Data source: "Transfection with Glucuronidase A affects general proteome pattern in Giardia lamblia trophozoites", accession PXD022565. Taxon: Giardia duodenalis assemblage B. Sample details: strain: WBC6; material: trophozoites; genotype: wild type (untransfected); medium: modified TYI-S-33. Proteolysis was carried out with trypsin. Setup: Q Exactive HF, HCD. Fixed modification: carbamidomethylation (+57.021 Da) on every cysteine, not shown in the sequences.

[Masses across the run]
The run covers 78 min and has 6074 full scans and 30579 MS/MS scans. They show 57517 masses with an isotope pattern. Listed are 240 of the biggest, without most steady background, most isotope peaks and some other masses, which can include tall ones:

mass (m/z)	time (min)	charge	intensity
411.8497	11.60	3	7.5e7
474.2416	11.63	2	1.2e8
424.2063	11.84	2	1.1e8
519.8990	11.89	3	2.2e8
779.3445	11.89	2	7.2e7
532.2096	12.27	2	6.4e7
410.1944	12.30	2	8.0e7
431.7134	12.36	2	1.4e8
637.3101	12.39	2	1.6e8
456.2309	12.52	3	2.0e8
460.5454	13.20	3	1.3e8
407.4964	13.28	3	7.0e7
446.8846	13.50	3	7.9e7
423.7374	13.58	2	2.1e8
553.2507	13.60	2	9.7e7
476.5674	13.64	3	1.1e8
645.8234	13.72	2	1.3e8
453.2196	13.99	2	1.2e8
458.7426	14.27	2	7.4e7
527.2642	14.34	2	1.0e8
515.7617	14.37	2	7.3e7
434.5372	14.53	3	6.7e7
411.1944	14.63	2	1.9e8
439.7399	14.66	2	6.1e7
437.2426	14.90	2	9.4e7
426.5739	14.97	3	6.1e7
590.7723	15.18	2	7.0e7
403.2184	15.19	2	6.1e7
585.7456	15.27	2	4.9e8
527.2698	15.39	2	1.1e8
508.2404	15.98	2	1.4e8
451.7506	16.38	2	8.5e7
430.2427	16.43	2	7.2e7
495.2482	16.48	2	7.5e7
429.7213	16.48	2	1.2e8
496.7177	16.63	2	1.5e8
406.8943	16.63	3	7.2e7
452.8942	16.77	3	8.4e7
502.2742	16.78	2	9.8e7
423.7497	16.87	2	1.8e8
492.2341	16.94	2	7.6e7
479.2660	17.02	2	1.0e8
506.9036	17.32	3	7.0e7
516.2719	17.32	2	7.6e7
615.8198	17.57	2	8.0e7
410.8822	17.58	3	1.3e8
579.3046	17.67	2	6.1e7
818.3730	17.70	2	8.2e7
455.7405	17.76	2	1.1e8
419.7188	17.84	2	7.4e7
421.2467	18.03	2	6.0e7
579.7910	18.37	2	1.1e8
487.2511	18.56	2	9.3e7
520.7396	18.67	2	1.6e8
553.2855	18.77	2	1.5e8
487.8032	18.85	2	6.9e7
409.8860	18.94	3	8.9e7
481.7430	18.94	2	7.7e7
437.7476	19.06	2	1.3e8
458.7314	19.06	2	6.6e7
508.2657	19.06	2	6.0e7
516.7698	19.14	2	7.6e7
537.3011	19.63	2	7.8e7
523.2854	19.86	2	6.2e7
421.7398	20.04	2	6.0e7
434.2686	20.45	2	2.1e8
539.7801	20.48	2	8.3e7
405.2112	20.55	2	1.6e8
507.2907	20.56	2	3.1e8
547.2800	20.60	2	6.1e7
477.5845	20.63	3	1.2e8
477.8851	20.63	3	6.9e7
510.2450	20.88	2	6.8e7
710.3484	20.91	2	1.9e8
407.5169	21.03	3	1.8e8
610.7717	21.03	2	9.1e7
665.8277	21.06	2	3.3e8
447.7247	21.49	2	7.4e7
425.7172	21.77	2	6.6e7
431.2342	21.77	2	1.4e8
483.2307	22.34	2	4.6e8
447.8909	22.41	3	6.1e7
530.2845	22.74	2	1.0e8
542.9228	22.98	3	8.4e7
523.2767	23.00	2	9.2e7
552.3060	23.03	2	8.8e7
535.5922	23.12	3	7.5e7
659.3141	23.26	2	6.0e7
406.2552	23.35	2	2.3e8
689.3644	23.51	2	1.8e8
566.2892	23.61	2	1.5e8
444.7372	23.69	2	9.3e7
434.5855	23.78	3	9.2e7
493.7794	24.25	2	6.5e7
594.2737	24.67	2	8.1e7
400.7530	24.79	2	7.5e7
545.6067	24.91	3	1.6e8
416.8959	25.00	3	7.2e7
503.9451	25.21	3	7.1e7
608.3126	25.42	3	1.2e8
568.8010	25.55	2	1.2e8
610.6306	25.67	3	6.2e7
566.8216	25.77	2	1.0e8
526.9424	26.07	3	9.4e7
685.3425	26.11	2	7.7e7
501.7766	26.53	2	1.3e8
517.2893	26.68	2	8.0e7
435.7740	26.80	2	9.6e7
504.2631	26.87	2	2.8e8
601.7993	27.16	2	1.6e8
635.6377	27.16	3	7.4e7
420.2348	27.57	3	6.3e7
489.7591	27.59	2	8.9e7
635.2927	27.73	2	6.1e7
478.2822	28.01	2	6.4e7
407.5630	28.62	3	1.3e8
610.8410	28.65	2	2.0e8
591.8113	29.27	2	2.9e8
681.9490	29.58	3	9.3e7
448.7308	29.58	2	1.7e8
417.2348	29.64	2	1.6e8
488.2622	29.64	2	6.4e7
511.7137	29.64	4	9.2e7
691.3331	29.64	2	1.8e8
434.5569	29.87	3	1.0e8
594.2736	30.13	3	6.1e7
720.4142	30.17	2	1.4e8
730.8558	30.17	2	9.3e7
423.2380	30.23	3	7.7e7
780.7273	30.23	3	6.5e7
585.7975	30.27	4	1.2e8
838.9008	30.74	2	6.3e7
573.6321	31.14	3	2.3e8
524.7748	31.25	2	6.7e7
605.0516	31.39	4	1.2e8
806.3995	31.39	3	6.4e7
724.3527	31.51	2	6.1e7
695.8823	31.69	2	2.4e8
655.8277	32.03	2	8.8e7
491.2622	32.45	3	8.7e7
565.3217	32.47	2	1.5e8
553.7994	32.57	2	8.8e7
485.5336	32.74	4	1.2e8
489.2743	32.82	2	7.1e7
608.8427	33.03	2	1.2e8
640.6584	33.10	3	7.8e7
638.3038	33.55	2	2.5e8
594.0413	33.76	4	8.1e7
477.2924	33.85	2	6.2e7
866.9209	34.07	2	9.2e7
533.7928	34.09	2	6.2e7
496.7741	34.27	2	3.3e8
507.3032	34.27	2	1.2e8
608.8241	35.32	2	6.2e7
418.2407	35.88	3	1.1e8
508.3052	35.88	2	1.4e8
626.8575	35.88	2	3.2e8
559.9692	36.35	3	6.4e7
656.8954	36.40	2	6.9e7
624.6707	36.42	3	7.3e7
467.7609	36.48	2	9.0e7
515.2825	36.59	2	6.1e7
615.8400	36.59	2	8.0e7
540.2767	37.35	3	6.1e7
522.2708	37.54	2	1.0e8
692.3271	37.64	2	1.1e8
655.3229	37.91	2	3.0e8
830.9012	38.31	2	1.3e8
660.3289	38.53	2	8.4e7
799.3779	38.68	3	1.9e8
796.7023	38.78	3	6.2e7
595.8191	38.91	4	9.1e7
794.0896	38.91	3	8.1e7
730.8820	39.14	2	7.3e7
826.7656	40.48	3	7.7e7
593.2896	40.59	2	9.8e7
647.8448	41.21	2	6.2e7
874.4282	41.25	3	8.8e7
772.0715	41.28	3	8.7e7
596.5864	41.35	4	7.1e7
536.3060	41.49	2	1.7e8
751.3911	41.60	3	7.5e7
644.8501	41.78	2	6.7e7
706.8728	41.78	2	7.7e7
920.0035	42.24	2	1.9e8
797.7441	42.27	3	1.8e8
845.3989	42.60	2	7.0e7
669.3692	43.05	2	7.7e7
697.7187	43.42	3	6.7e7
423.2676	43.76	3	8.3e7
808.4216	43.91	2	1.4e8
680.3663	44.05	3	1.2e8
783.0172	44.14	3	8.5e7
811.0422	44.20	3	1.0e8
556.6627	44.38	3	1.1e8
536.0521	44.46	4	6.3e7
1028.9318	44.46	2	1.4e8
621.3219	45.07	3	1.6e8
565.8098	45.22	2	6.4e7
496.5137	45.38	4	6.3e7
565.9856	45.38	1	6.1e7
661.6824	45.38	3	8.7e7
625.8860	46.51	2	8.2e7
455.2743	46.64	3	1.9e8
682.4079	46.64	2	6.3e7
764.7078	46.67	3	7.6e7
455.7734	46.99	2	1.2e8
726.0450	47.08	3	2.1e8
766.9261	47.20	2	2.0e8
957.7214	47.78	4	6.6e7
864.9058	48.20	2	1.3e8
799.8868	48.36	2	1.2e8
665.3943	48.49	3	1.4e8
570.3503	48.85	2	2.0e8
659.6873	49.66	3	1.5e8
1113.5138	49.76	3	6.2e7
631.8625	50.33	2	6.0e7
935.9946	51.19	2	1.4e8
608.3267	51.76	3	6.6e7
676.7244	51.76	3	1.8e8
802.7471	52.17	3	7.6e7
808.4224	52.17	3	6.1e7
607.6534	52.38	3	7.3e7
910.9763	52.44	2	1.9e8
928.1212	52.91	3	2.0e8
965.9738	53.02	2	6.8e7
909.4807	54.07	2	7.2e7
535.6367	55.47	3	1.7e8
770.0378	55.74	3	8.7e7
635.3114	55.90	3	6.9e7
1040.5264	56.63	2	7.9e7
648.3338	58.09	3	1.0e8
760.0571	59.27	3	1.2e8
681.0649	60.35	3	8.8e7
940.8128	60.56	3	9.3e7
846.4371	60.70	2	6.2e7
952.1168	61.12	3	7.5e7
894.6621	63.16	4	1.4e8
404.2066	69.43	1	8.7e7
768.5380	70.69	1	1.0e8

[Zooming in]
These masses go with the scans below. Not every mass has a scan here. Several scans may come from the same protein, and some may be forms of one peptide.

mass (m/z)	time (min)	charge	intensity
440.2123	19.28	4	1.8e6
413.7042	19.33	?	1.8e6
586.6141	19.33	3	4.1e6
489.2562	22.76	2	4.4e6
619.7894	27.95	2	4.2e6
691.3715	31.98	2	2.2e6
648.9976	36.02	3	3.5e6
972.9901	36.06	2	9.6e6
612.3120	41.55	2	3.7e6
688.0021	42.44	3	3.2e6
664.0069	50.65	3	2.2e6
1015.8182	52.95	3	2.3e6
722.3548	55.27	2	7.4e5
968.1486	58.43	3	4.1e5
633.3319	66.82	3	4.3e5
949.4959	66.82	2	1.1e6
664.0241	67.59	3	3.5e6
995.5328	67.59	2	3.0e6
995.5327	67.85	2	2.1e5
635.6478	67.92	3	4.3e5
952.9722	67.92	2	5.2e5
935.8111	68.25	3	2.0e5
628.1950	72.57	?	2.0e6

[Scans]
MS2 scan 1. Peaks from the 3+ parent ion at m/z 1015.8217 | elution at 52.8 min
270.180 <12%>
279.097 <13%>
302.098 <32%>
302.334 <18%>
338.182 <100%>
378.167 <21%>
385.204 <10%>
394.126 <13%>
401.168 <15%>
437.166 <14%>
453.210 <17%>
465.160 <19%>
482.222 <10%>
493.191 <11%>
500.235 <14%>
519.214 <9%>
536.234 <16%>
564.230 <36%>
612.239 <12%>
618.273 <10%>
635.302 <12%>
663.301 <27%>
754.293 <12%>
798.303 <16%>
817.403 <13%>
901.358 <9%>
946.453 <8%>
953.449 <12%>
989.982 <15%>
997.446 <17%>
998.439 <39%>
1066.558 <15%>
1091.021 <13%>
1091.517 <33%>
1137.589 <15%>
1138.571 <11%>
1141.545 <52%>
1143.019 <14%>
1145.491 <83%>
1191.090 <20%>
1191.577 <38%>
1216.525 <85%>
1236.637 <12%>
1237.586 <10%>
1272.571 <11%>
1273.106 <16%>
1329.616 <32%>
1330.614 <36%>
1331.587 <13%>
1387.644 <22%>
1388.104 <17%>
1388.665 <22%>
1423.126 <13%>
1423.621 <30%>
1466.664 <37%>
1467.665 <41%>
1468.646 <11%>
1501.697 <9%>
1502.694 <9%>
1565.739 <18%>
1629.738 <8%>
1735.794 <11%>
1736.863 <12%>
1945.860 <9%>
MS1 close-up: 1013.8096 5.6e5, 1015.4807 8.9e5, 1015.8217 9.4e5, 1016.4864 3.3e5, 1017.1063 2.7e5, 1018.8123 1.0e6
Best match: VVADDYVTSDSGVGIVHIAPFFGEDDYR with an M+2 precursor, confident, 99%
Source protein: isoleucine--tRNA ligase (QR46_0460, A0A132NZH8)
Peak identities:
  338.182 y2 +YR
  453.210 y3 +D
  754.293 y6 +GED
  901.358 y7 +F
  1145.491 y9 +PF
  1216.525 y10 +A
  1329.616 y11 +I
  1466.664 y12 +H
  1565.739 y13 +V
  946.453 y17 2+
  989.982 y18 2+ +S
  1091.021 y20 2+ +SD
  1141.545 y21 2+ +T
  1191.090 y22 2+ +V
  1387.644 y25 2+ +DDY
  1423.126 y26 2+ +A
  270.180 b3 +VVA
  385.204 b4 +D
  500.235 b5 +D
  663.301 b6 +Y
  482.222 b5-H2O
  635.302 a6
  279.097 internal-DY
  302.098 internal-ADD
  378.167 internal-DYV
  394.126 internal-DDY
  401.168 internal-VADD
  465.160 internal-ADDY
  493.191 internal-DDYV
  1091.517 y20 2+ isotope
  1330.614 y11 isotope
  1423.621 y26 2+ isotope
  1467.665 y12 isotope

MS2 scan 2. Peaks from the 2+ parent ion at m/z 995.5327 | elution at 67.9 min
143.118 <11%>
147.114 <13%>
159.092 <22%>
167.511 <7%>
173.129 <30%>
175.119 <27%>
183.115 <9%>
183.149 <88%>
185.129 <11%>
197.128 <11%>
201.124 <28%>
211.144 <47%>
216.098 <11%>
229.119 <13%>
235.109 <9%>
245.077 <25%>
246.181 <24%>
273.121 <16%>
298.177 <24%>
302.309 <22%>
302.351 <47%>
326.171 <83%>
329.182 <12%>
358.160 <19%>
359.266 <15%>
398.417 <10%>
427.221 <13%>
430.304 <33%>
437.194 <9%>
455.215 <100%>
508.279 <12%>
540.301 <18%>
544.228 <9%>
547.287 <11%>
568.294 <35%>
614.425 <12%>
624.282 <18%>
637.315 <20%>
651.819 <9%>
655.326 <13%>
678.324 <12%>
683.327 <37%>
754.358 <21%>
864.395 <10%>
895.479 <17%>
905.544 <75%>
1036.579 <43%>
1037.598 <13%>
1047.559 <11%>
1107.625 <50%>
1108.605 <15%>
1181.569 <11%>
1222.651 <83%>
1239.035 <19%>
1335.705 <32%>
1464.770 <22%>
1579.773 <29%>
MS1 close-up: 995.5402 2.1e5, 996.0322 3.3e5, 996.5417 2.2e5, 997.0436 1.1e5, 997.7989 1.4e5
Best match: SLPIDEIDAMGSFALAIVK, confident, 99%
Peak identities:
  147.114 y1 +K
  246.181 y2 +V
  359.266 y3 +I
  430.304 y4 +A
  614.425 y6 +AL
  905.544 y9 +GSF
  1036.579 y10 +M
  1107.625 y11 +A
  1222.651 y12 +D
  1464.770 y14 +EI
  895.479 y17 2+ +PID
  201.124 b2 +SL
  298.177 b3 +P
  655.326 b6 +IDE
  183.115 b2-H2O
  508.279 b5-H2O
  637.315 b6-H2O
  173.129 a2
  326.171 internal-PID
  358.160 internal-IDE
  455.215 internal-PIDE
  568.294 internal-PIDEI
  683.327 internal-PIDEID

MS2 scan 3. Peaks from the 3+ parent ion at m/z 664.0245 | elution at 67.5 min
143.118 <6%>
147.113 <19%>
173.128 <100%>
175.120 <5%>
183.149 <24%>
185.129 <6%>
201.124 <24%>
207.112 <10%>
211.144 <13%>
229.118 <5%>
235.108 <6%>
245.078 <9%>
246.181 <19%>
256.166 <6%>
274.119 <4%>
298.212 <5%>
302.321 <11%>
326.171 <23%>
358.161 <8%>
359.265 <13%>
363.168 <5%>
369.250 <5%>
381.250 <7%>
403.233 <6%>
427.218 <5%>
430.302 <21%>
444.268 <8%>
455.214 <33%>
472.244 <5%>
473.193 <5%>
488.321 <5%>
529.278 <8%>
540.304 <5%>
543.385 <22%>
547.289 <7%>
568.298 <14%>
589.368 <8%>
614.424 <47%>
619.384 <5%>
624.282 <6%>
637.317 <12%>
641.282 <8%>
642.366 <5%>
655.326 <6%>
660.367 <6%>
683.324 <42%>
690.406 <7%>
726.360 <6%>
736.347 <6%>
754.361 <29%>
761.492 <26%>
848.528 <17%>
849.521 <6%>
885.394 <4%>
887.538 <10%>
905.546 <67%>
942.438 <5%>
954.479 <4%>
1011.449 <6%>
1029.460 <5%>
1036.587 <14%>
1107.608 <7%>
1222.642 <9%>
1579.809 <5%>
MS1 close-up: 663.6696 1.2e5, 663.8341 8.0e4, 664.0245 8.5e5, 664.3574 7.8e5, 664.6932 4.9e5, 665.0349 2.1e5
Same neutral mass as scan 2, at another charge and at about the same time. Shared peaks include scan 2's y1, y2, y3, y4, y6, y9, y10 and y12.
Best match: SLPIDEIDAMGSFALAIVK, confident, 99%
Peak identities:
  147.113 y1 +K
  246.181 y2 +V
  359.265 y3 +I
  430.302 y4 +A
  543.385 y5 +L
  614.424 y6 +A
  761.492 y7 +F
  381.250 y7 2+
  848.528 y8 +S
  905.546 y9 +G
  1036.587 y10 +M
  1222.642 y12 +DA
  1579.809 y15 +DEI
  201.124 b2 +SL
  655.326 b6
  954.479 b9 +IDA
  887.538 y9-H2O
  444.268 y9-H2O 2+
  637.317 b6-H2O
  173.128 a2
  183.149 internal-LP-CO
  185.129 internal-AL
  207.112 internal-SF-CO
  211.144 internal-LP
  229.118 internal-ID
  235.108 internal-SF
  245.078 internal-DE
  256.166 internal-ALA
  298.212 internal-LAI
  326.171 internal-PID
  358.161 internal-IDE
  363.168 internal-GSFA
  369.250 internal-ALAI
  403.233 internal-FALA
  455.214 internal-PIDE
  568.298 internal-PIDEI
  683.324 internal-PIDEID

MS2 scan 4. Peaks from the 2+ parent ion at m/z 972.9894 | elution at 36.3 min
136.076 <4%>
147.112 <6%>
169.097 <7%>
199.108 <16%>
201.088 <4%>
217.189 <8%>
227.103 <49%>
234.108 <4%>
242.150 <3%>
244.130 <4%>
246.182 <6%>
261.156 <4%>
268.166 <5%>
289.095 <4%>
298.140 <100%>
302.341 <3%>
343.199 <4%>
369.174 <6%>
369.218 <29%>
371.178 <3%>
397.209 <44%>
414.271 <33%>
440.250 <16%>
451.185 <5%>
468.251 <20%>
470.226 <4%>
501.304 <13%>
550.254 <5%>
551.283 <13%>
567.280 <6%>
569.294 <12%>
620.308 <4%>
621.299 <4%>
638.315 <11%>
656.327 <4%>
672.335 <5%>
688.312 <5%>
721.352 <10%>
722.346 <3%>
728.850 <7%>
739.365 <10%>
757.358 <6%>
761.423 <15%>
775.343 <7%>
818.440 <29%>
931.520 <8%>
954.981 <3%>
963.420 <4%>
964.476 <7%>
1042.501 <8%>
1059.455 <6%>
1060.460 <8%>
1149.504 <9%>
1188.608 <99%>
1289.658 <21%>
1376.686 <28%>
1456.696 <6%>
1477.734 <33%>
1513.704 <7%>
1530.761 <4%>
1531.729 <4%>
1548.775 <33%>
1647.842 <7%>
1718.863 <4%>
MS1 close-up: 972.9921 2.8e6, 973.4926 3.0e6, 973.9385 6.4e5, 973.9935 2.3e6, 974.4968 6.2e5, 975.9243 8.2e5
Best match: PEAVATSTPCLGPYSPAVK, confident, 99%
Peak identities:
  147.112 y1 +K
  246.182 y2 +V
  414.271 y4 +PA
  501.304 y5 +S
  761.423 y7 +PY
  818.440 y8 +G
  931.520 y9 +L
  1188.608 y11 +PC
  1289.658 y12 +T
  1376.686 y13 +S
  1477.734 y14 +T
  739.365 y14 2+
  1548.775 y15 +A
  1647.842 y16 +V
  1718.863 y17 +A
  227.103 b2 +PE
  298.140 b3 +A
  397.209 b4 +V
  468.251 b5 +A
  569.294 b6 +T
  656.327 b7 +S
  1530.761 y15-H2O
  551.283 b6-H2O
  638.315 b7-H2O
  1513.704 b15-H2O
  199.108 a2
  440.250 a5
  964.476 parent-NH3 2+
  169.097 internal-PA
  201.088 internal-EA
  242.150 internal-AVA
  268.166 internal-LGP
  343.199 internal-AVAT
  688.312 internal-PCLGPY
  136.076 imm Y

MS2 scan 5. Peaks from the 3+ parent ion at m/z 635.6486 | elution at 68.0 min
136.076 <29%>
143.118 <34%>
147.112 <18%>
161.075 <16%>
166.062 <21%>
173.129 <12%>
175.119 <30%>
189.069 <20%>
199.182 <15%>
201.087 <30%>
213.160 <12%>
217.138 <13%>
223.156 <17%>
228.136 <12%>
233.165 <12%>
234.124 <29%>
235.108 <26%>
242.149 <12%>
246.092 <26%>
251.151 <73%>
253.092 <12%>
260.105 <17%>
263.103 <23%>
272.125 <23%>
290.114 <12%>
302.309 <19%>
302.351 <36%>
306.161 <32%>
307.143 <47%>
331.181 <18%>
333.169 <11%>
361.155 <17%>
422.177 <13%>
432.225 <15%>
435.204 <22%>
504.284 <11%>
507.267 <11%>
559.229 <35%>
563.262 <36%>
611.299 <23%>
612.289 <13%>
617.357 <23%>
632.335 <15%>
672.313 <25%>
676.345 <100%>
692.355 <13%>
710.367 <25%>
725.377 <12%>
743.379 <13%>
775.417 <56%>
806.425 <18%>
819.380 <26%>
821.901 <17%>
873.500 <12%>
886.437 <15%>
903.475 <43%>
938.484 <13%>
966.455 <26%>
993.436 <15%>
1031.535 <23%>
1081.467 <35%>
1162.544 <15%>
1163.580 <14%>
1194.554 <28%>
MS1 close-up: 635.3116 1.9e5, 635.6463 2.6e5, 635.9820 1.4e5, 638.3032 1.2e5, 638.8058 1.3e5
Best match: GMGIAEALMQQVLQEMR, confident, 99%
Peak identities:
  175.119 y1 +R
  306.161 y2 +M
  435.204 y3 +E
  563.262 y4 +Q
  676.345 y5 +L
  775.417 y6 +V
  903.475 y7 +Q
  1031.535 y8 +Q
  189.069 b2 +GM
  246.092 b3 +G
  743.379 b8
  507.267 y8-H2O 2+
  612.289 b7-H2O
  161.075 a2
  242.149 internal-GIA
  272.125 internal-AEA
Another precursor seems to contribute: LHSAMAVLDFFLHDCK/3 at m/z 635.31, with y1 147.112, b2 251.151, y2 307.143, y4 559.229, b6 611.299, y5 672.313, b7 710.367, y6 819.380, b9 938.484, y7 966.455

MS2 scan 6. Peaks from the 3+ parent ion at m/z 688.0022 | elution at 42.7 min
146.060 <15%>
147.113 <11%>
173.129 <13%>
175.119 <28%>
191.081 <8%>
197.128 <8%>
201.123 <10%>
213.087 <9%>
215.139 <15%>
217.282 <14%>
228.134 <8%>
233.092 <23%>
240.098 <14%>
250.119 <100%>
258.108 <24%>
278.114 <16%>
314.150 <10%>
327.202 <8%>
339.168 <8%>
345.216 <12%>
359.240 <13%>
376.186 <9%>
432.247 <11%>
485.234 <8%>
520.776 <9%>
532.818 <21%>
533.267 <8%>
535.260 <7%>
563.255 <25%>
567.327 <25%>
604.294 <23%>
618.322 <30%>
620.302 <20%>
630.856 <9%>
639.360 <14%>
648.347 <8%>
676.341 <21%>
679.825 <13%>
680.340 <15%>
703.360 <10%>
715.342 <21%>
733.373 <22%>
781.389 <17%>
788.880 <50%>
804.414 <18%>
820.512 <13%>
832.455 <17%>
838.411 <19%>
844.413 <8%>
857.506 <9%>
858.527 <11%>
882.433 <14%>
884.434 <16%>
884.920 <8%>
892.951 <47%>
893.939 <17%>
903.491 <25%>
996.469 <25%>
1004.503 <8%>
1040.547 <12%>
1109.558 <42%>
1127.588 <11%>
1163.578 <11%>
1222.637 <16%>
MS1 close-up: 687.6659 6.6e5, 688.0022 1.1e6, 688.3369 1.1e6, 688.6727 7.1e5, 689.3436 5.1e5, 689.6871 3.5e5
Best match: NYPDVNHIINTYGSDALR, confident, 99%
Source protein: isoleucine--tRNA ligase (QR46_0460, A0A132NZH8)
Peak identities:
  175.119 y1 +R
  359.240 y3 +AL
  618.322 y6 +GSD
  781.389 y7 +Y
  882.433 y8 +T
  996.469 y9 +N
  1109.558 y10 +I
  1222.637 y11 +I
  892.951 y16 2+
  278.114 b2 +NY
  884.434 y16-NH3 2+
  250.119 a2
  563.255 internal-PDVNH
  676.341 internal-PDVNHI
Another precursor seems to contribute: GAEQVFACASHAVLSGEATR/3 at m/z 687.67, with b3 258.108, b5 485.234, y5 533.267, y6 620.302, y8 832.455, y9 903.491, y10 1040.547, y11 1127.588

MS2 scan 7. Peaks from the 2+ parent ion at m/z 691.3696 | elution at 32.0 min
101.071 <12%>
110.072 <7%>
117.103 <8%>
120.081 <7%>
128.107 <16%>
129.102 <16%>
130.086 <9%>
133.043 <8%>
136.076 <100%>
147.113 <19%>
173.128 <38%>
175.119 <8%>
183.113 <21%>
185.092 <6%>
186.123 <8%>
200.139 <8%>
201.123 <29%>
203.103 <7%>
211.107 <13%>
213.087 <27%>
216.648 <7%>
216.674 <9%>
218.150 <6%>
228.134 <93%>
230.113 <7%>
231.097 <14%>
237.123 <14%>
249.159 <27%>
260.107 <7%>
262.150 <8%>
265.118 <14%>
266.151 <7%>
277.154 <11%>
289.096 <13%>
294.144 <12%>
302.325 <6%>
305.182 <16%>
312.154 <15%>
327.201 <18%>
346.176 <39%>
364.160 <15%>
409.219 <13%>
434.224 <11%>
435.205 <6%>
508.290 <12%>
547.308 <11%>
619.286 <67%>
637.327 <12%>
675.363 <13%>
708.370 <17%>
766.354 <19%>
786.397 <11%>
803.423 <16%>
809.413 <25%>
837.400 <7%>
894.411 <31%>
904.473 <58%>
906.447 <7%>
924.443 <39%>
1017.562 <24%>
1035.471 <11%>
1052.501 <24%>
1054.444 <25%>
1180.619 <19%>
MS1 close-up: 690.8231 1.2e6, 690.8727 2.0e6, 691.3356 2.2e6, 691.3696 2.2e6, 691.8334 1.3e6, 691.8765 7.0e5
Best match: VTYLTQQLESAK with an M+1 precursor, confident, 99%
Source protein: Putative WD-repeat family protein (QR46_0164, A0A132P0J0)
Peak identities:
  147.113 y1 +K
  218.150 y2 +A
  305.182 y3 +S
  434.224 y4 +E
  547.308 y5 +L
  675.363 y6 +Q
  803.423 y7 +Q
  904.473 y8 +T
  1017.562 y9 +L
  1180.619 y10 +Y
  201.123 b2 +VT
  129.102 y1-H2O
  130.086 y1-NH3
  200.139 y2-H2O
  786.397 y7-NH3
  183.113 b2-H2O
  346.176 b3-H2O
  173.128 a2
  101.071 imm Q
  136.076 imm Y

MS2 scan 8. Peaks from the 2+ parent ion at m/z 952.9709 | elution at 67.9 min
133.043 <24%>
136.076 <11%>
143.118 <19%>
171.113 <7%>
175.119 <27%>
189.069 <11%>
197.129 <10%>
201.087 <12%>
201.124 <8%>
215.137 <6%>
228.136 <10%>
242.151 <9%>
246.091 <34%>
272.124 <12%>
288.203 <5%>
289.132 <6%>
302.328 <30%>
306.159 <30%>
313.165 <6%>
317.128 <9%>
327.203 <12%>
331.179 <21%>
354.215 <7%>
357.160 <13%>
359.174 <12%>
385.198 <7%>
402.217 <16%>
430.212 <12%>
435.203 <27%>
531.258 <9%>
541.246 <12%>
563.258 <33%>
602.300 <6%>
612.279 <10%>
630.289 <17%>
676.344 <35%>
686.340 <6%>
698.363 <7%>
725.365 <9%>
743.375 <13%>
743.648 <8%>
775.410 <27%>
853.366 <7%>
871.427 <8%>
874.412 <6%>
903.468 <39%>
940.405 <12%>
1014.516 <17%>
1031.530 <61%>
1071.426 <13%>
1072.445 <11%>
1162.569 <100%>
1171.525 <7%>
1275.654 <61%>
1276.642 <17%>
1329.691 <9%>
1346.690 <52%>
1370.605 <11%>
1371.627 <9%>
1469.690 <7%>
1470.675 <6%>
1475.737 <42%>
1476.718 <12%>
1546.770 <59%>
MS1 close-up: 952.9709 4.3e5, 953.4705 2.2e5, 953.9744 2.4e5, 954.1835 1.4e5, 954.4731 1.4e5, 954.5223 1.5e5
Same neutral mass as scan 5, at another charge and at about the same time. Recurring here: scan 5's y1, y2, y3, y4, y5, y6, y7 and y8.
Best match: GMGIAEALMQQVLQEMR, confident, 99%
Peak identities:
  175.119 y1 +R
  306.159 y2 +M
  435.203 y3 +E
  563.258 y4 +Q
  676.344 y5 +L
  775.410 y6 +V
  903.468 y7 +Q
  1031.530 y8 +Q
  1162.569 y9 +M
  1275.654 y10 +L
  1346.690 y11 +A
  1475.737 y12 +E
  1546.770 y13 +A
  189.069 b2 +GM
  246.091 b3 +G
  359.174 b4 +I
  430.212 b5 +A
  630.289 b7 +EA
  743.375 b8 +L
  874.412 b9 +M
  289.132 y2-NH3
  541.246 b6-H2O
  612.279 b7-H2O
  725.365 b8-H2O
  331.179 a4
  402.217 a5
  602.300 a7
  143.118 internal-GI-CO
  171.113 internal-GI
  201.087 internal-AE
  228.136 internal-QV
  242.151 internal-LQ
  272.124 internal-AEA

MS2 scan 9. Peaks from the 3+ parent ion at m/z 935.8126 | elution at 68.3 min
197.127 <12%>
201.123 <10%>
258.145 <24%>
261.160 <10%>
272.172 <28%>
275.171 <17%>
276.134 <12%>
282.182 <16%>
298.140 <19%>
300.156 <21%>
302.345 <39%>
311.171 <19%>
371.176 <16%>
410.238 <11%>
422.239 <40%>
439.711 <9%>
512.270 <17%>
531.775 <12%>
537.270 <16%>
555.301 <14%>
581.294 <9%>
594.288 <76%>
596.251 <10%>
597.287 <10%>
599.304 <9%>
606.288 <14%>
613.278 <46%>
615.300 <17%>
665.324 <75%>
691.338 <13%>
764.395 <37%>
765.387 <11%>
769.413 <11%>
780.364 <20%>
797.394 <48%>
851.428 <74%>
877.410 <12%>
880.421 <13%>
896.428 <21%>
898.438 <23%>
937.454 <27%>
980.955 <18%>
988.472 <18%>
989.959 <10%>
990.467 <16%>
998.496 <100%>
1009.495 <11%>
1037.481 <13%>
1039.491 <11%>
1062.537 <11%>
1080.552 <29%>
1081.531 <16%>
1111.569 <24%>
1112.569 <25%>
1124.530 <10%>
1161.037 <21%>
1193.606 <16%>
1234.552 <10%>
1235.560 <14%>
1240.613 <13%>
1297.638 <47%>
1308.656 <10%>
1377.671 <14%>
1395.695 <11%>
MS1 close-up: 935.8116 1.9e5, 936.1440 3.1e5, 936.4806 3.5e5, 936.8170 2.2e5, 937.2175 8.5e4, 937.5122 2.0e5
Best match: ALPLCNQPSVLDSLGEIFSVAGDFQK, confident, 99%
Peak identities:
  275.171 y2 +QK
  422.239 y3 +F
  537.270 y4 +D
  594.288 y5 +G
  665.324 y6 +A
  764.395 y7 +V
  851.428 y8 +S
  998.496 y9 +F
  1111.569 y10 +I
  1240.613 y11 +E
  1297.638 y12 +G
  282.182 b3 +ALP
  555.301 b5 +LC
  797.394 b7 +NQ
  1080.552 b10 +PSV
  1308.656 b12 +LD
  1395.695 b13 +S
  258.145 y2-NH3
  780.364 b7-NH3
  1062.537 b10-H2O
  1377.671 b13-H2O
  201.123 internal-SL
  261.160 internal-IF
  276.134 internal-FQ
  300.156 internal-LGE
  371.176 internal-PLC
  512.270 internal-PSVLD
  599.304 internal-PSVLDS
  613.278 internal-PLCNQ
  1112.569 y10 isotope

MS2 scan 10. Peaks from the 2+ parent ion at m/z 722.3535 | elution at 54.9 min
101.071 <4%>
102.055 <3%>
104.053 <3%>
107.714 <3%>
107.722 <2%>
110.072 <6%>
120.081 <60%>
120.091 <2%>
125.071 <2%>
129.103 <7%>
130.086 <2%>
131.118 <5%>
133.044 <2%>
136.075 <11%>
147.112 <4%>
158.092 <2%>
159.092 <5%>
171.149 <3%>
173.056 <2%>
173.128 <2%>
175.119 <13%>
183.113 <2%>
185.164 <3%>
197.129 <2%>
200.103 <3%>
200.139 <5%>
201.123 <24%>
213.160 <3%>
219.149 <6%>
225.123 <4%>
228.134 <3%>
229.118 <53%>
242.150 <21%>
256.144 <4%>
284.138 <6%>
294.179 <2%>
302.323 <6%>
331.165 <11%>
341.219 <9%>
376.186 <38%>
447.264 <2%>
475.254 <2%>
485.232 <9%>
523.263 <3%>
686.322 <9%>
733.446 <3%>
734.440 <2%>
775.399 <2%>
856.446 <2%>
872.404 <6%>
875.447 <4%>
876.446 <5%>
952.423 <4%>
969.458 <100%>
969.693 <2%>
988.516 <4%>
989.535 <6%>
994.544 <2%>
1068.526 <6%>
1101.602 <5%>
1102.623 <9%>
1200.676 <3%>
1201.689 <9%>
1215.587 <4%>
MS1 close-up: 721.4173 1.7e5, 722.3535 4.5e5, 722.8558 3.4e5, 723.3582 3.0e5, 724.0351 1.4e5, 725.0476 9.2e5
Best match: DLFVPWYNSFR, confident, 99%
Source protein: isoleucine--tRNA ligase (QR46_0460, A0A132NZH8)
Peak identities:
  175.119 y1 +R
  523.263 y4 +NSF
  686.322 y5 +Y
  872.404 y6 +W
  969.458 y7 +P
  485.232 y7 2+
  1068.526 y8 +V
  1215.587 y9 +F
  229.118 b2 +DL
  376.186 b3 +F
  475.254 b4 +V
  158.092 y1-NH3
  952.423 y7-NH3
  201.123 a2
  197.129 internal-VP
  256.144 internal-PW-CO
  284.138 internal-PW
  120.081 imm F
  136.075 imm Y
  159.092 imm W

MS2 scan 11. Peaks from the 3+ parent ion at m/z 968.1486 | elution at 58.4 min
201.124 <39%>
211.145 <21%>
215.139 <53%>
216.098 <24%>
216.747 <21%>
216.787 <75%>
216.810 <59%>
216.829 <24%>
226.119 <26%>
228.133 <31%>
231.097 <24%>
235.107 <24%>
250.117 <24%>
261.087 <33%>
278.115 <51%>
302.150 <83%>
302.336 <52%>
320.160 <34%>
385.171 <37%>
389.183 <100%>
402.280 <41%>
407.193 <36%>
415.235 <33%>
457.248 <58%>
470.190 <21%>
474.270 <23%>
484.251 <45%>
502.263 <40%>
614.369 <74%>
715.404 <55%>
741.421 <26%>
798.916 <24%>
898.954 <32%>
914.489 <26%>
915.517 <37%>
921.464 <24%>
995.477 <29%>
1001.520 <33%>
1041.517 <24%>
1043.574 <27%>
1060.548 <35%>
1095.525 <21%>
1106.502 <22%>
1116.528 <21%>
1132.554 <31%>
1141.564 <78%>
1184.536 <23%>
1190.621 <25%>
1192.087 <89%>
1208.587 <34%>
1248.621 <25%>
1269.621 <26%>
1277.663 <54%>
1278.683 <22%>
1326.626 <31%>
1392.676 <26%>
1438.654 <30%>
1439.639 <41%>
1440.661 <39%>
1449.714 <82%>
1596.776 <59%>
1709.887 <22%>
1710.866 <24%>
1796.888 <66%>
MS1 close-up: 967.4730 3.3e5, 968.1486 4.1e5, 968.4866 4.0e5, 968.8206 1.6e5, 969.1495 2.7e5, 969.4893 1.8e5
Best match: ATFSITEADAVSLFGDSFQSITPDKVR, fairly confident, 90%
Peak identities:
  402.280 y3 +KVR
  614.369 y5 +PD
  715.404 y6 +T
  915.517 y8 +SI
  1043.574 y9 +Q
  1190.621 y10 +F
  1277.663 y11 +S
  1392.676 y12 +D
  1449.714 y13 +G
  1596.776 y14 +F
  798.916 y14 2+
  1709.887 y15 +L
  1796.888 y16 +S
  898.954 y16 2+
  1041.517 y19 2+ +DAV
  1141.564 y21 2+ +EA
  1192.087 y22 2+ +T
  1248.621 y23 2+ +I
  320.160 b3 +ATF
  407.193 b4 +S
  1132.554 y21-H2O 2+
  302.150 b3-H2O
  389.183 b4-H2O
  502.263 b5-H2O
  215.139 internal-IT
  231.097 internal-TE
  235.107 internal-FS

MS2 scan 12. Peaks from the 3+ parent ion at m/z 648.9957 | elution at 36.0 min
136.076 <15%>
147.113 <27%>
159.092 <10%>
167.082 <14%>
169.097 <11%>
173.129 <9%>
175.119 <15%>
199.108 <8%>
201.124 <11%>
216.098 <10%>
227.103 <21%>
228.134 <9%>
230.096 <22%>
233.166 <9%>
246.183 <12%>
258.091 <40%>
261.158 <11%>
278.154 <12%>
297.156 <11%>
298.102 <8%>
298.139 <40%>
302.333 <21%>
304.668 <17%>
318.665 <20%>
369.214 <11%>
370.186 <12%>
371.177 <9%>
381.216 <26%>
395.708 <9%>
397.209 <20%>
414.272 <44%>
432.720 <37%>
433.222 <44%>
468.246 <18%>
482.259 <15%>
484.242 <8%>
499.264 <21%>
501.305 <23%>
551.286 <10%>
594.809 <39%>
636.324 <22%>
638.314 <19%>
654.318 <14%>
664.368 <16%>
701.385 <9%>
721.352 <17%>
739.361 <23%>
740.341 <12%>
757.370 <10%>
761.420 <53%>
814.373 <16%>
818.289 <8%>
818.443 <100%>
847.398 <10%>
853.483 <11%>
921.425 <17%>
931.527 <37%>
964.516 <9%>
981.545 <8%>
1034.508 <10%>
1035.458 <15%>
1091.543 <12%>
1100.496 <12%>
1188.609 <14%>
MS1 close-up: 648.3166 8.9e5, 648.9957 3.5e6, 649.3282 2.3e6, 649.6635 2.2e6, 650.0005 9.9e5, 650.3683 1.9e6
The same neutral mass as scan 4, at another charge and at about the same time. Recurring here: that scan's y1, y2, y4, y5, y7, y8, y9 and y11.
Best match: PEAVATSTPCLGPYSPAVK, confident, 99%
Peak identities:
  147.113 y1 +K
  246.183 y2 +V
  414.272 y4 +PA
  501.305 y5 +S
  664.368 y6 +Y
  761.420 y7 +P
  381.216 y7 2+
  818.443 y8 +G
  931.527 y9 +L
  1188.609 y11 +PC
  594.809 y11 2+
  227.103 b2 +PE
  298.139 b3 +A
  397.209 b4 +V
  468.246 b5 +A
  757.370 b8 +TST
  636.324 y12-H2O 2+
  551.286 b6-H2O
  638.314 b7-H2O
  199.108 a2
  369.214 a4
  169.097 internal-PA
  230.096 internal-PC-CO
  258.091 internal-PC
  371.177 internal-PCL
  136.076 imm Y

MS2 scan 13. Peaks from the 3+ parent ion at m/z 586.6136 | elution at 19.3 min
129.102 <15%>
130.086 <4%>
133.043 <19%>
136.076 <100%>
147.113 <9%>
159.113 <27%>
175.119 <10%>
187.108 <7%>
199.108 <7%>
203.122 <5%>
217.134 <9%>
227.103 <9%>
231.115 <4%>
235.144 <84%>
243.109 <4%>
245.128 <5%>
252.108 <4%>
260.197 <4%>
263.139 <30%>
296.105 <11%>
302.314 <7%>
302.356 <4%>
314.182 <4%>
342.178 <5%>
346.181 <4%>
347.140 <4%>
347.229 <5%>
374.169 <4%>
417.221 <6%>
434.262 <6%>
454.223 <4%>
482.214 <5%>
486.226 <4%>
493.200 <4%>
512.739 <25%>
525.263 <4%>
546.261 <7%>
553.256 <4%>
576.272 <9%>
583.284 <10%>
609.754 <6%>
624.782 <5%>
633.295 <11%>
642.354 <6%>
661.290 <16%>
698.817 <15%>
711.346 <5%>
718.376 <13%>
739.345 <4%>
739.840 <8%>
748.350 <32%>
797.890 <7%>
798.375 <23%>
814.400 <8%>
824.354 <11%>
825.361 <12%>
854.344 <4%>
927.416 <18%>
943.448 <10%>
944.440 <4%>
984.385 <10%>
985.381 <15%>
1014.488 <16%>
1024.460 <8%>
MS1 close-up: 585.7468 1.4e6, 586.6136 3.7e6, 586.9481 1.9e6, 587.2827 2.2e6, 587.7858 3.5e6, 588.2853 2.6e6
Best match: YVVMNHAEGDHASSLK, confident, 99%
Peak identities:
  147.113 y1 +K
  260.197 y2 +L
  347.229 y3 +S
  434.262 y4 +S
  642.354 y6 +HA
  814.400 y8 +GD
  943.448 y9 +E
  1014.488 y10 +A
  576.272 y11 2+ +H
  633.295 y12 2+ +N
  698.817 y13 2+ +M
  748.350 y14 2+ +V
  797.890 y15 2+ +V
  263.139 b2 +YV
  944.440 b8
  129.102 y1-H2O
  130.086 y1-NH3
  624.782 y12-NH3 2+
  739.345 y14-H2O 2+
  739.840 y14-NH3 2+
  245.128 b2-H2O
  798.375 b7-NH3
  927.416 b8-NH3
  235.144 a2
  203.122 internal-VM-CO
  231.115 internal-VM
  252.108 internal-NH
  136.076 imm Y
Another precursor seems to contribute: SVCYDEAGNR/2 at m/z 585.74, with y1 175.119, b2 187.108, y3 346.181, b3 347.140, y4 417.221, y5 546.261, y6 661.290, y7 824.354, y8 984.385

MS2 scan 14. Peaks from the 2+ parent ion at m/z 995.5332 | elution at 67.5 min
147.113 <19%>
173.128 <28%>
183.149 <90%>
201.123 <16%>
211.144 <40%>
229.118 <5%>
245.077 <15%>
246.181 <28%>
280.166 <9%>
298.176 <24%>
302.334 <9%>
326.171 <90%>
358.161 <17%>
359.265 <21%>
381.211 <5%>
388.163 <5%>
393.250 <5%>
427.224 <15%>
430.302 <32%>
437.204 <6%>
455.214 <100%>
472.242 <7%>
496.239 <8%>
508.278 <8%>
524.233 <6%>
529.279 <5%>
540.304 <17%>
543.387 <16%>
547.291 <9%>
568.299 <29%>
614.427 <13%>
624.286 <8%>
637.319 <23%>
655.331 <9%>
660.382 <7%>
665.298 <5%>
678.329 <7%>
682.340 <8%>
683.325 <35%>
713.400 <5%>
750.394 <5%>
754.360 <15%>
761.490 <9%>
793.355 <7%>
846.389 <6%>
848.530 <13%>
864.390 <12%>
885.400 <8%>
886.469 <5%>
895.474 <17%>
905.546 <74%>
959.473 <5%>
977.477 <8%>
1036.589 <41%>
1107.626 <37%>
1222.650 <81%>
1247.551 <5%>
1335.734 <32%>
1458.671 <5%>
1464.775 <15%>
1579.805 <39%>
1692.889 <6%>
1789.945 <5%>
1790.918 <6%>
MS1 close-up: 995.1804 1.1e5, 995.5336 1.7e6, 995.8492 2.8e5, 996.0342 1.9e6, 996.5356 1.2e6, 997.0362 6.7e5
The same neutral mass as scan 3, in a different charge state and at about the same time. Recurring here: scan 3's y5, y6, y7, y8, y9, y10, y12 and y15.
Best match: SLPIDEIDAMGSFALAIVK, confident, 99%
Peak identities:
  147.113 y1 +K
  246.181 y2 +V
  359.265 y3 +I
  430.302 y4 +A
  543.387 y5 +L
  614.427 y6 +A
  761.490 y7 +F
  848.530 y8 +S
  905.546 y9 +G
  1036.589 y10 +M
  1107.626 y11 +A
  1222.650 y12 +D
  1335.734 y13 +I
  1464.775 y14 +E
  1579.805 y15 +D
  1692.889 y16 +I
  1789.945 y17 +P
  895.474 y17 2+
  201.123 b2 +SL
  298.176 b3 +P
  655.331 b6 +IDE
  886.469 y17-H2O 2+
  280.166 b3-H2O
  393.250 b4-H2O
  508.278 b5-H2O
  637.319 b6-H2O
  173.128 a2
  183.149 internal-LP-CO
  211.144 internal-LP
  229.118 internal-ID
  245.077 internal-DE
  326.171 internal-PID
  358.161 internal-IDE
  455.214 internal-PIDE
  568.299 internal-PIDEI
  683.325 internal-PIDEID

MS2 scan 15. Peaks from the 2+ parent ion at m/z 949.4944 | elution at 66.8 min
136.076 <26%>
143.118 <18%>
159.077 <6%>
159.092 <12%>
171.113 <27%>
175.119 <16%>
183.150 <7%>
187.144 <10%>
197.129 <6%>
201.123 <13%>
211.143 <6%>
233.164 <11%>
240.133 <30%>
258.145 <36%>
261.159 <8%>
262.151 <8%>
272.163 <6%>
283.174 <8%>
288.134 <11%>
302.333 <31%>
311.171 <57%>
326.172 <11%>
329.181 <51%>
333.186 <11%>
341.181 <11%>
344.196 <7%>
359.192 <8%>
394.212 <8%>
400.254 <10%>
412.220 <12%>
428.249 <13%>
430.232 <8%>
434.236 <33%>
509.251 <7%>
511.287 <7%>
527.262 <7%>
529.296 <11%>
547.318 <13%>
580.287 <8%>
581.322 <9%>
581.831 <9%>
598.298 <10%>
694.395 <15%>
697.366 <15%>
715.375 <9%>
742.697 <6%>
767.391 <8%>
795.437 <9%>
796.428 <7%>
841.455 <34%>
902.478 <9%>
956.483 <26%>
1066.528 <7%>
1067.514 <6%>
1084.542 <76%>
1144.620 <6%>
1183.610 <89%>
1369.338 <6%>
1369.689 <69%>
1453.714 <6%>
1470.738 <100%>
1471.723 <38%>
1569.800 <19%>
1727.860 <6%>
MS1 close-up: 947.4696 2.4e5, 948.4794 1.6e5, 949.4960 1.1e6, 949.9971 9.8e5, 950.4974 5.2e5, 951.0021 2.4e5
Best match: AVSAVTWVQDFFITASR, confident, 99%
Source protein: Putative WD-repeat family protein (QR46_0164, A0A132P0J0)
Peak identities:
  175.119 y1 +R
  262.151 y2 +S
  333.186 y3 +A
  434.236 y4 +T
  547.318 y5 +I
  841.455 y7 +FF
  956.483 y8 +D
  1084.542 y9 +Q
  1183.610 y10 +V
  1369.689 y11 +W
  1470.738 y12 +T
  1569.800 y13 +V
  1727.860 y15 +SA
  171.113 b2 +AV
  258.145 b3 +S
  329.181 b4 +A
  428.249 b5 +V
  529.296 b6 +T
  715.375 b7 +W
  1066.528 y9-H2O
  1067.514 y9-NH3
  1453.714 y12-NH3
  240.133 b3-H2O
  311.171 b4-H2O
  511.287 b6-H2O
  697.366 b7-H2O
  796.428 b8-H2O
  143.118 a2
  400.254 a5
  159.077 internal-SA
  201.123 internal-VT
  233.164 internal-FI-CO
  261.159 internal-FI
  288.134 internal-TW
  359.192 internal-SAVT
  159.092 imm W

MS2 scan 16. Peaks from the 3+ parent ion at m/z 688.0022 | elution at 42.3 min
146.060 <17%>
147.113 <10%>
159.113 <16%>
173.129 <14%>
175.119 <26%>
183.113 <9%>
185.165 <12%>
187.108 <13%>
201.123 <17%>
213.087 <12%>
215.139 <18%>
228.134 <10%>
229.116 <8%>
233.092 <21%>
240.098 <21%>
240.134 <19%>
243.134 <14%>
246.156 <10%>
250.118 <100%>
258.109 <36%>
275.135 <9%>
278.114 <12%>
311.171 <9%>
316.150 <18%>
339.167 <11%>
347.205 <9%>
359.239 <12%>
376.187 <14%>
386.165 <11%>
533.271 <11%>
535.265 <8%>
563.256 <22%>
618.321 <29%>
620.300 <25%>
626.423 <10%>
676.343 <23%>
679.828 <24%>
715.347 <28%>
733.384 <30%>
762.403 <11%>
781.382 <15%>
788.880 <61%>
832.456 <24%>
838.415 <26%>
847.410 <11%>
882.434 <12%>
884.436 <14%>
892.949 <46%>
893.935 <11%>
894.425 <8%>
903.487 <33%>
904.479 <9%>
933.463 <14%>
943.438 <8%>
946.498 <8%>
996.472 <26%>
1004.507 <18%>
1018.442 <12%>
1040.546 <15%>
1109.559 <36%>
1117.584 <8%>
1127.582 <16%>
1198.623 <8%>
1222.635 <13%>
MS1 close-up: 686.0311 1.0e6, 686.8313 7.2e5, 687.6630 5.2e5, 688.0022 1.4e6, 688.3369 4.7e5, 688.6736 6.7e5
Same precursor as scan 6 and at about the same time. The peaks in common include scan 6's y3, y6, y7, y8, y9, y10, y11 and y16 2+.
Best match: NYPDVNHIINTYGSDALR, confident, 99%
Source protein: isoleucine--tRNA ligase (QR46_0460, A0A132NZH8)
Peak identities:
  175.119 y1 +R
  359.239 y3 +AL
  618.321 y6 +GSD
  781.382 y7 +Y
  882.434 y8 +T
  996.472 y9 +N
  1109.559 y10 +I
  1222.635 y11 +I
  892.949 y16 2+
  278.114 b2 +NY
  884.436 y16-NH3 2+
  250.118 a2
  563.256 internal-PDVNH
  676.343 internal-PDVNHI
Another precursor seems to contribute: GAEQVFACASHAVLSGEATR/3 at m/z 687.67, with b3 258.109, y3 347.205, b4 386.165, y5 533.271, y6 620.300, y7 733.384, y8 832.456, y9 903.487, y10 1040.546, y11 1127.582, y12 1198.623

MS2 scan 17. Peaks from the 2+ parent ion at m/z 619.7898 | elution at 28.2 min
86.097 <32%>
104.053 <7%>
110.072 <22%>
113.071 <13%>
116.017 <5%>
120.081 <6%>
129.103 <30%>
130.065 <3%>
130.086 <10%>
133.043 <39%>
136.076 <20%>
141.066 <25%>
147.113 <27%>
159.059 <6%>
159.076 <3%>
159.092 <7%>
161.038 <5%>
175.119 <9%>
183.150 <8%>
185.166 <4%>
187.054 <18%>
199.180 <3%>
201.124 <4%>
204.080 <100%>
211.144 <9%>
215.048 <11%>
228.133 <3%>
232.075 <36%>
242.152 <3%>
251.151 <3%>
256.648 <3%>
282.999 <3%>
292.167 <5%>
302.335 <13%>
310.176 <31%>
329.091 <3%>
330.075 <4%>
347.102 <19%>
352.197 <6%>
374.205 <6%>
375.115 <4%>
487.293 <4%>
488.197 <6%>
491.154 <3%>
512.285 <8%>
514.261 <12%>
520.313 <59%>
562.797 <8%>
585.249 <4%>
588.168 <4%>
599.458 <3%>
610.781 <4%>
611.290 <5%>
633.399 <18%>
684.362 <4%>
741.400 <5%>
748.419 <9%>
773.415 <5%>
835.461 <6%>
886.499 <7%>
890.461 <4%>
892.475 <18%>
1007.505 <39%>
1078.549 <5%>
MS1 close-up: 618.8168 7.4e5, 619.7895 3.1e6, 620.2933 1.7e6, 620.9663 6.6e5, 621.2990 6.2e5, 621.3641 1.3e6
Best match: CADGSDLPIYK, confident, 99%
Peak identities:
  147.113 y1 +K
  310.176 y2 +Y
  520.313 y4 +PI
  633.399 y5 +L
  748.419 y6 +D
  835.461 y7 +S
  892.475 y8 +G
  1007.505 y9 +D
  1078.549 y10 +A
  232.075 b2 +CA
  347.102 b3 +D
  491.154 b5 +GS
  129.103 y1-H2O
  130.086 y1-NH3
  292.167 y2-H2O
  329.091 b3-H2O
  588.168 b6-H2O
  133.043 a1
  204.080 a2
  610.781 parent-H2O 2+
  183.150 internal-LP-CO
  211.144 internal-LP
  374.205 internal-PIY
  375.115 internal-DGSD
  487.293 internal-LPIY
  86.097 imm L/I
  136.076 imm Y

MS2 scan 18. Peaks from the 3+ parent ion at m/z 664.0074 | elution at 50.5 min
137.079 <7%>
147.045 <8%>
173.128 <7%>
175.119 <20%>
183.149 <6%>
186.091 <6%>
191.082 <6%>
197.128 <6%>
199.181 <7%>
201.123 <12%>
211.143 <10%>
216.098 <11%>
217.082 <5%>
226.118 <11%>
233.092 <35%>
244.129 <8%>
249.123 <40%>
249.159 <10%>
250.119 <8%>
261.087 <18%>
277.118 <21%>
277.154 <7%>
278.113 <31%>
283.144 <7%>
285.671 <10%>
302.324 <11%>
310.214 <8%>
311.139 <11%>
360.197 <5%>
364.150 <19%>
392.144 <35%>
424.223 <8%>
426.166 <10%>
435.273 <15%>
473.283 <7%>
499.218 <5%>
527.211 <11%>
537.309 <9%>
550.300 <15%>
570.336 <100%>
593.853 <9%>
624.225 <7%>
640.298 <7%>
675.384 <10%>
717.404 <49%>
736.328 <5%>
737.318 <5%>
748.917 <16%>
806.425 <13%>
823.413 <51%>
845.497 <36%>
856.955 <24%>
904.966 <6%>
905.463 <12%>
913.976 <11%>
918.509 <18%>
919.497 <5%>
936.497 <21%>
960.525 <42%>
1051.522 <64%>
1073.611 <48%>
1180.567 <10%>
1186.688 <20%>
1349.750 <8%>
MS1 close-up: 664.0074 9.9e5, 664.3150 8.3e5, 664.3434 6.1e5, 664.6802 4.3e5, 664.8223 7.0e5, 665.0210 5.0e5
Best match: YNTDFYILDKFPLNAR, confident, 99%
Peak identities:
  175.119 y1 +R
  360.197 y3 +NA
  473.283 y4 +L
  570.336 y5 +P
  285.671 y5 2+
  717.404 y6 +F
  845.497 y7 +K
  960.525 y8 +D
  1073.611 y9 +L
  537.309 y9 2+
  1186.688 y10 +I
  593.853 y10 2+
  1349.750 y11 +Y
  675.384 y11 2+
  748.917 y12 2+ +F
  806.425 y13 2+ +D
  856.955 y14 2+ +T
  913.976 y15 2+ +N
  278.113 b2 +YN
  904.966 y15-H2O 2+
  905.463 y15-NH3 2+
  261.087 b2-NH3
  624.225 b5-NH3
  250.119 a2
  183.149 internal-PL-CO
  211.143 internal-PL
  216.098 internal-NT
  217.082 internal-TD
  244.129 internal-DK
  249.159 internal-YI-CO
  277.154 internal-YI
  283.144 internal-FY-CO
  311.139 internal-FY
  364.150 internal-TDF
  424.223 internal-FYI
  426.166 internal-DFY
  527.211 internal-TDFY

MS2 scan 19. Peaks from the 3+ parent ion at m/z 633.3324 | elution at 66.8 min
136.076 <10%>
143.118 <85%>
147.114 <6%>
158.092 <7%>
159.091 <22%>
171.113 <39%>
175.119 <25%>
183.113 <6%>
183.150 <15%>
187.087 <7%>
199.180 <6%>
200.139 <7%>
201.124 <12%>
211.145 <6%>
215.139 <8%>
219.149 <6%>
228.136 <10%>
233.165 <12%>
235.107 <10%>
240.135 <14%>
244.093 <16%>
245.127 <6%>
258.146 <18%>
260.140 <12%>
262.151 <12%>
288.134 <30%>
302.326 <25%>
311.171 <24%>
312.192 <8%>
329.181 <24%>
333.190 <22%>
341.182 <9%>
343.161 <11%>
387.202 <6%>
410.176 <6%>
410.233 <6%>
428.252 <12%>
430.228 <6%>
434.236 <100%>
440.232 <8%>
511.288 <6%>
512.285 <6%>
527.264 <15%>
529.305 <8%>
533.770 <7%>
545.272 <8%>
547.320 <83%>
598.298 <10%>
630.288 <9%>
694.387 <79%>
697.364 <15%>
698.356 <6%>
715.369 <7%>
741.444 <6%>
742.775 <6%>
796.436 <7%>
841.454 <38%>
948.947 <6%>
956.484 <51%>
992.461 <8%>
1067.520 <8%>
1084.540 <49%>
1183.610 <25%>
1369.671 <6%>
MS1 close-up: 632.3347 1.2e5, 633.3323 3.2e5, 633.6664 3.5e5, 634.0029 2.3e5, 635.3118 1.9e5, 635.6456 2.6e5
Same neutral mass as scan 15, at another charge and at about the same time. The peaks in common include that scan's y2, y3, y4, y5, y7, y8, y9 and y10.
Best match: AVSAVTWVQDFFITASR, confident, 99%
Source protein: Putative WD-repeat family protein (QR46_0164, A0A132P0J0)
Peak identities:
  175.119 y1 +R
  262.151 y2 +S
  333.190 y3 +A
  434.236 y4 +T
  547.320 y5 +I
  694.387 y6 +F
  841.454 y7 +F
  956.484 y8 +D
  1084.540 y9 +Q
  1183.610 y10 +V
  171.113 b2 +AV
  258.146 b3 +S
  329.181 b4 +A
  428.252 b5 +V
  158.092 y1-NH3
  245.127 y2-NH3
  1067.520 y9-NH3
  533.770 y9-H2O 2+
  240.135 b3-H2O
  311.171 b4-H2O
  511.288 b6-H2O
  697.364 b7-H2O
  796.436 b8-H2O
  143.118 a2
  183.113 internal-VT-H2O
  200.139 internal-VQ-CO
  201.124 internal-VT
  215.139 internal-IT
  228.136 internal-VQ
  244.093 internal-QD
  260.140 internal-TW-CO
  288.134 internal-TW
  343.161 internal-VQD
  387.202 internal-VTW
  159.091 imm W

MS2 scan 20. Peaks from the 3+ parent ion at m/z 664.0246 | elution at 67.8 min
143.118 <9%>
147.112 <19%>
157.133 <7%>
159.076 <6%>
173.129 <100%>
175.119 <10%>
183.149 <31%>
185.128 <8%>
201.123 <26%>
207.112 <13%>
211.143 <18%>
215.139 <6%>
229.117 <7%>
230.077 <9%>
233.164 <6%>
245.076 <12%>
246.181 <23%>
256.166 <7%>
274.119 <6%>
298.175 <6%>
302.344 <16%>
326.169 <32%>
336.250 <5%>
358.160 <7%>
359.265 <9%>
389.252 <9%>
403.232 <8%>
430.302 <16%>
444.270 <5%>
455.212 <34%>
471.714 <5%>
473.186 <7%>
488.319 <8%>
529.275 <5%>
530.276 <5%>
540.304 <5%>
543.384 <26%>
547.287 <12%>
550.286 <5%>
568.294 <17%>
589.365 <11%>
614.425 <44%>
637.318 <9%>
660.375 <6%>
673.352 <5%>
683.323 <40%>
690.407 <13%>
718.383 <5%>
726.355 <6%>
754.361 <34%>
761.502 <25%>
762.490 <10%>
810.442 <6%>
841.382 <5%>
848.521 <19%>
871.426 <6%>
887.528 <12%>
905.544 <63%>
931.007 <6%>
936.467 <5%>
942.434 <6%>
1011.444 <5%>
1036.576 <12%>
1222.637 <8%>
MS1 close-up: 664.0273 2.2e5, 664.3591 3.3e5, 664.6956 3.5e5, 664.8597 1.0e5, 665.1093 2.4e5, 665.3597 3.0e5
The same neutral mass as scan 14, at another charge and at about the same time. Recurring here: scan 14's y3, y4, y5, y6, y8, y9, y10 and y12.
Best match: SLPIDEIDAMGSFALAIVK, confident, 99%
Peak identities:
  147.112 y1 +K
  246.181 y2 +V
  359.265 y3 +I
  430.302 y4 +A
  543.384 y5 +L
  614.425 y6 +A
  848.521 y8 +SF
  905.544 y9 +G
  1036.576 y10 +M
  1222.637 y12 +DA
  201.123 b2 +SL
  298.175 b3 +P
  887.528 y9-H2O
  444.270 y9-H2O 2+
  637.318 b6-H2O
  936.467 b9-H2O
  173.129 a2
  157.133 internal-AL-CO
  183.149 internal-LP-CO
  185.128 internal-AL
  211.143 internal-LP
  229.117 internal-ID
  245.076 internal-DE
  256.166 internal-ALA
  326.169 internal-PID
  358.160 internal-IDE
  403.232 internal-FALA
  455.212 internal-PIDE
  473.186 internal-DEID
  568.294 internal-PIDEI
  683.323 internal-PIDEID

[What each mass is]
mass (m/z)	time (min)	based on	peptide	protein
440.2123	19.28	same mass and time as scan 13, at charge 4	YVVMNHAEGDHASSLK	-
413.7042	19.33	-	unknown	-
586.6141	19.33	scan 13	YVVMNHAEGDHASSLK	-
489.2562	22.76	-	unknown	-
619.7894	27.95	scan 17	CADGSDLPIYK	-
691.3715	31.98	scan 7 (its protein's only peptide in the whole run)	VTYLTQQLESAK with an M+1 precursor	Putative WD-repeat family protein (A0A132P0J0) (rests on one peptide)
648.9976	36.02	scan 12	PEAVATSTPCLGPYSPAVK	-
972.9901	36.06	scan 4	PEAVATSTPCLGPYSPAVK	-
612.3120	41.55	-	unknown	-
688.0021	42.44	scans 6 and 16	NYPDVNHIINTYGSDALR	isoleucine--tRNA ligase (A0A132NZH8)
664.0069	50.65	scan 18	YNTDFYILDKFPLNAR	-
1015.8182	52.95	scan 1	VVADDYVTSDSGVGIVHIAPFFGEDDYR with an M+2 precursor	isoleucine--tRNA ligase (A0A132NZH8)
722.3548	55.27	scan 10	DLFVPWYNSFR	isoleucine--tRNA ligase (A0A132NZH8)
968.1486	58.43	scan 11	ATFSITEADAVSLFGDSFQSITPDKVR	-
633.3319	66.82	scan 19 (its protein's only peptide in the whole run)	AVSAVTWVQDFFITASR	Putative WD-repeat family protein (A0A132P0J0) (rests on one peptide)
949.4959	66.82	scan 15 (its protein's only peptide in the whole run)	AVSAVTWVQDFFITASR	Putative WD-repeat family protein (A0A132P0J0) (rests on one peptide)
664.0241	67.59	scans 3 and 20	SLPIDEIDAMGSFALAIVK	-
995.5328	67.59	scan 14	SLPIDEIDAMGSFALAIVK	-
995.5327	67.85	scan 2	SLPIDEIDAMGSFALAIVK	-
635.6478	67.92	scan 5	GMGIAEALMQQVLQEMR	-
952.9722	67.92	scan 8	GMGIAEALMQQVLQEMR	-
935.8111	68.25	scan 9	ALPLCNQPSVLDSLGEIFSVAGDFQK	-
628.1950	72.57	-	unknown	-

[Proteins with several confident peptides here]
- Scans 1, 6, 10 and 16: 3 peptides of isoleucine--tRNA ligase (QR46_0460, A0A132NZH8). These scans cover residues 430-457, 742-759 and 786-796 of its 1229 residues.
- Scans 7, 15 and 19: 2 peptides of Putative WD-repeat family protein (QR46_0164, A0A132P0J0). These scans cover residues 49-60 and 146-162 of its 513 residues.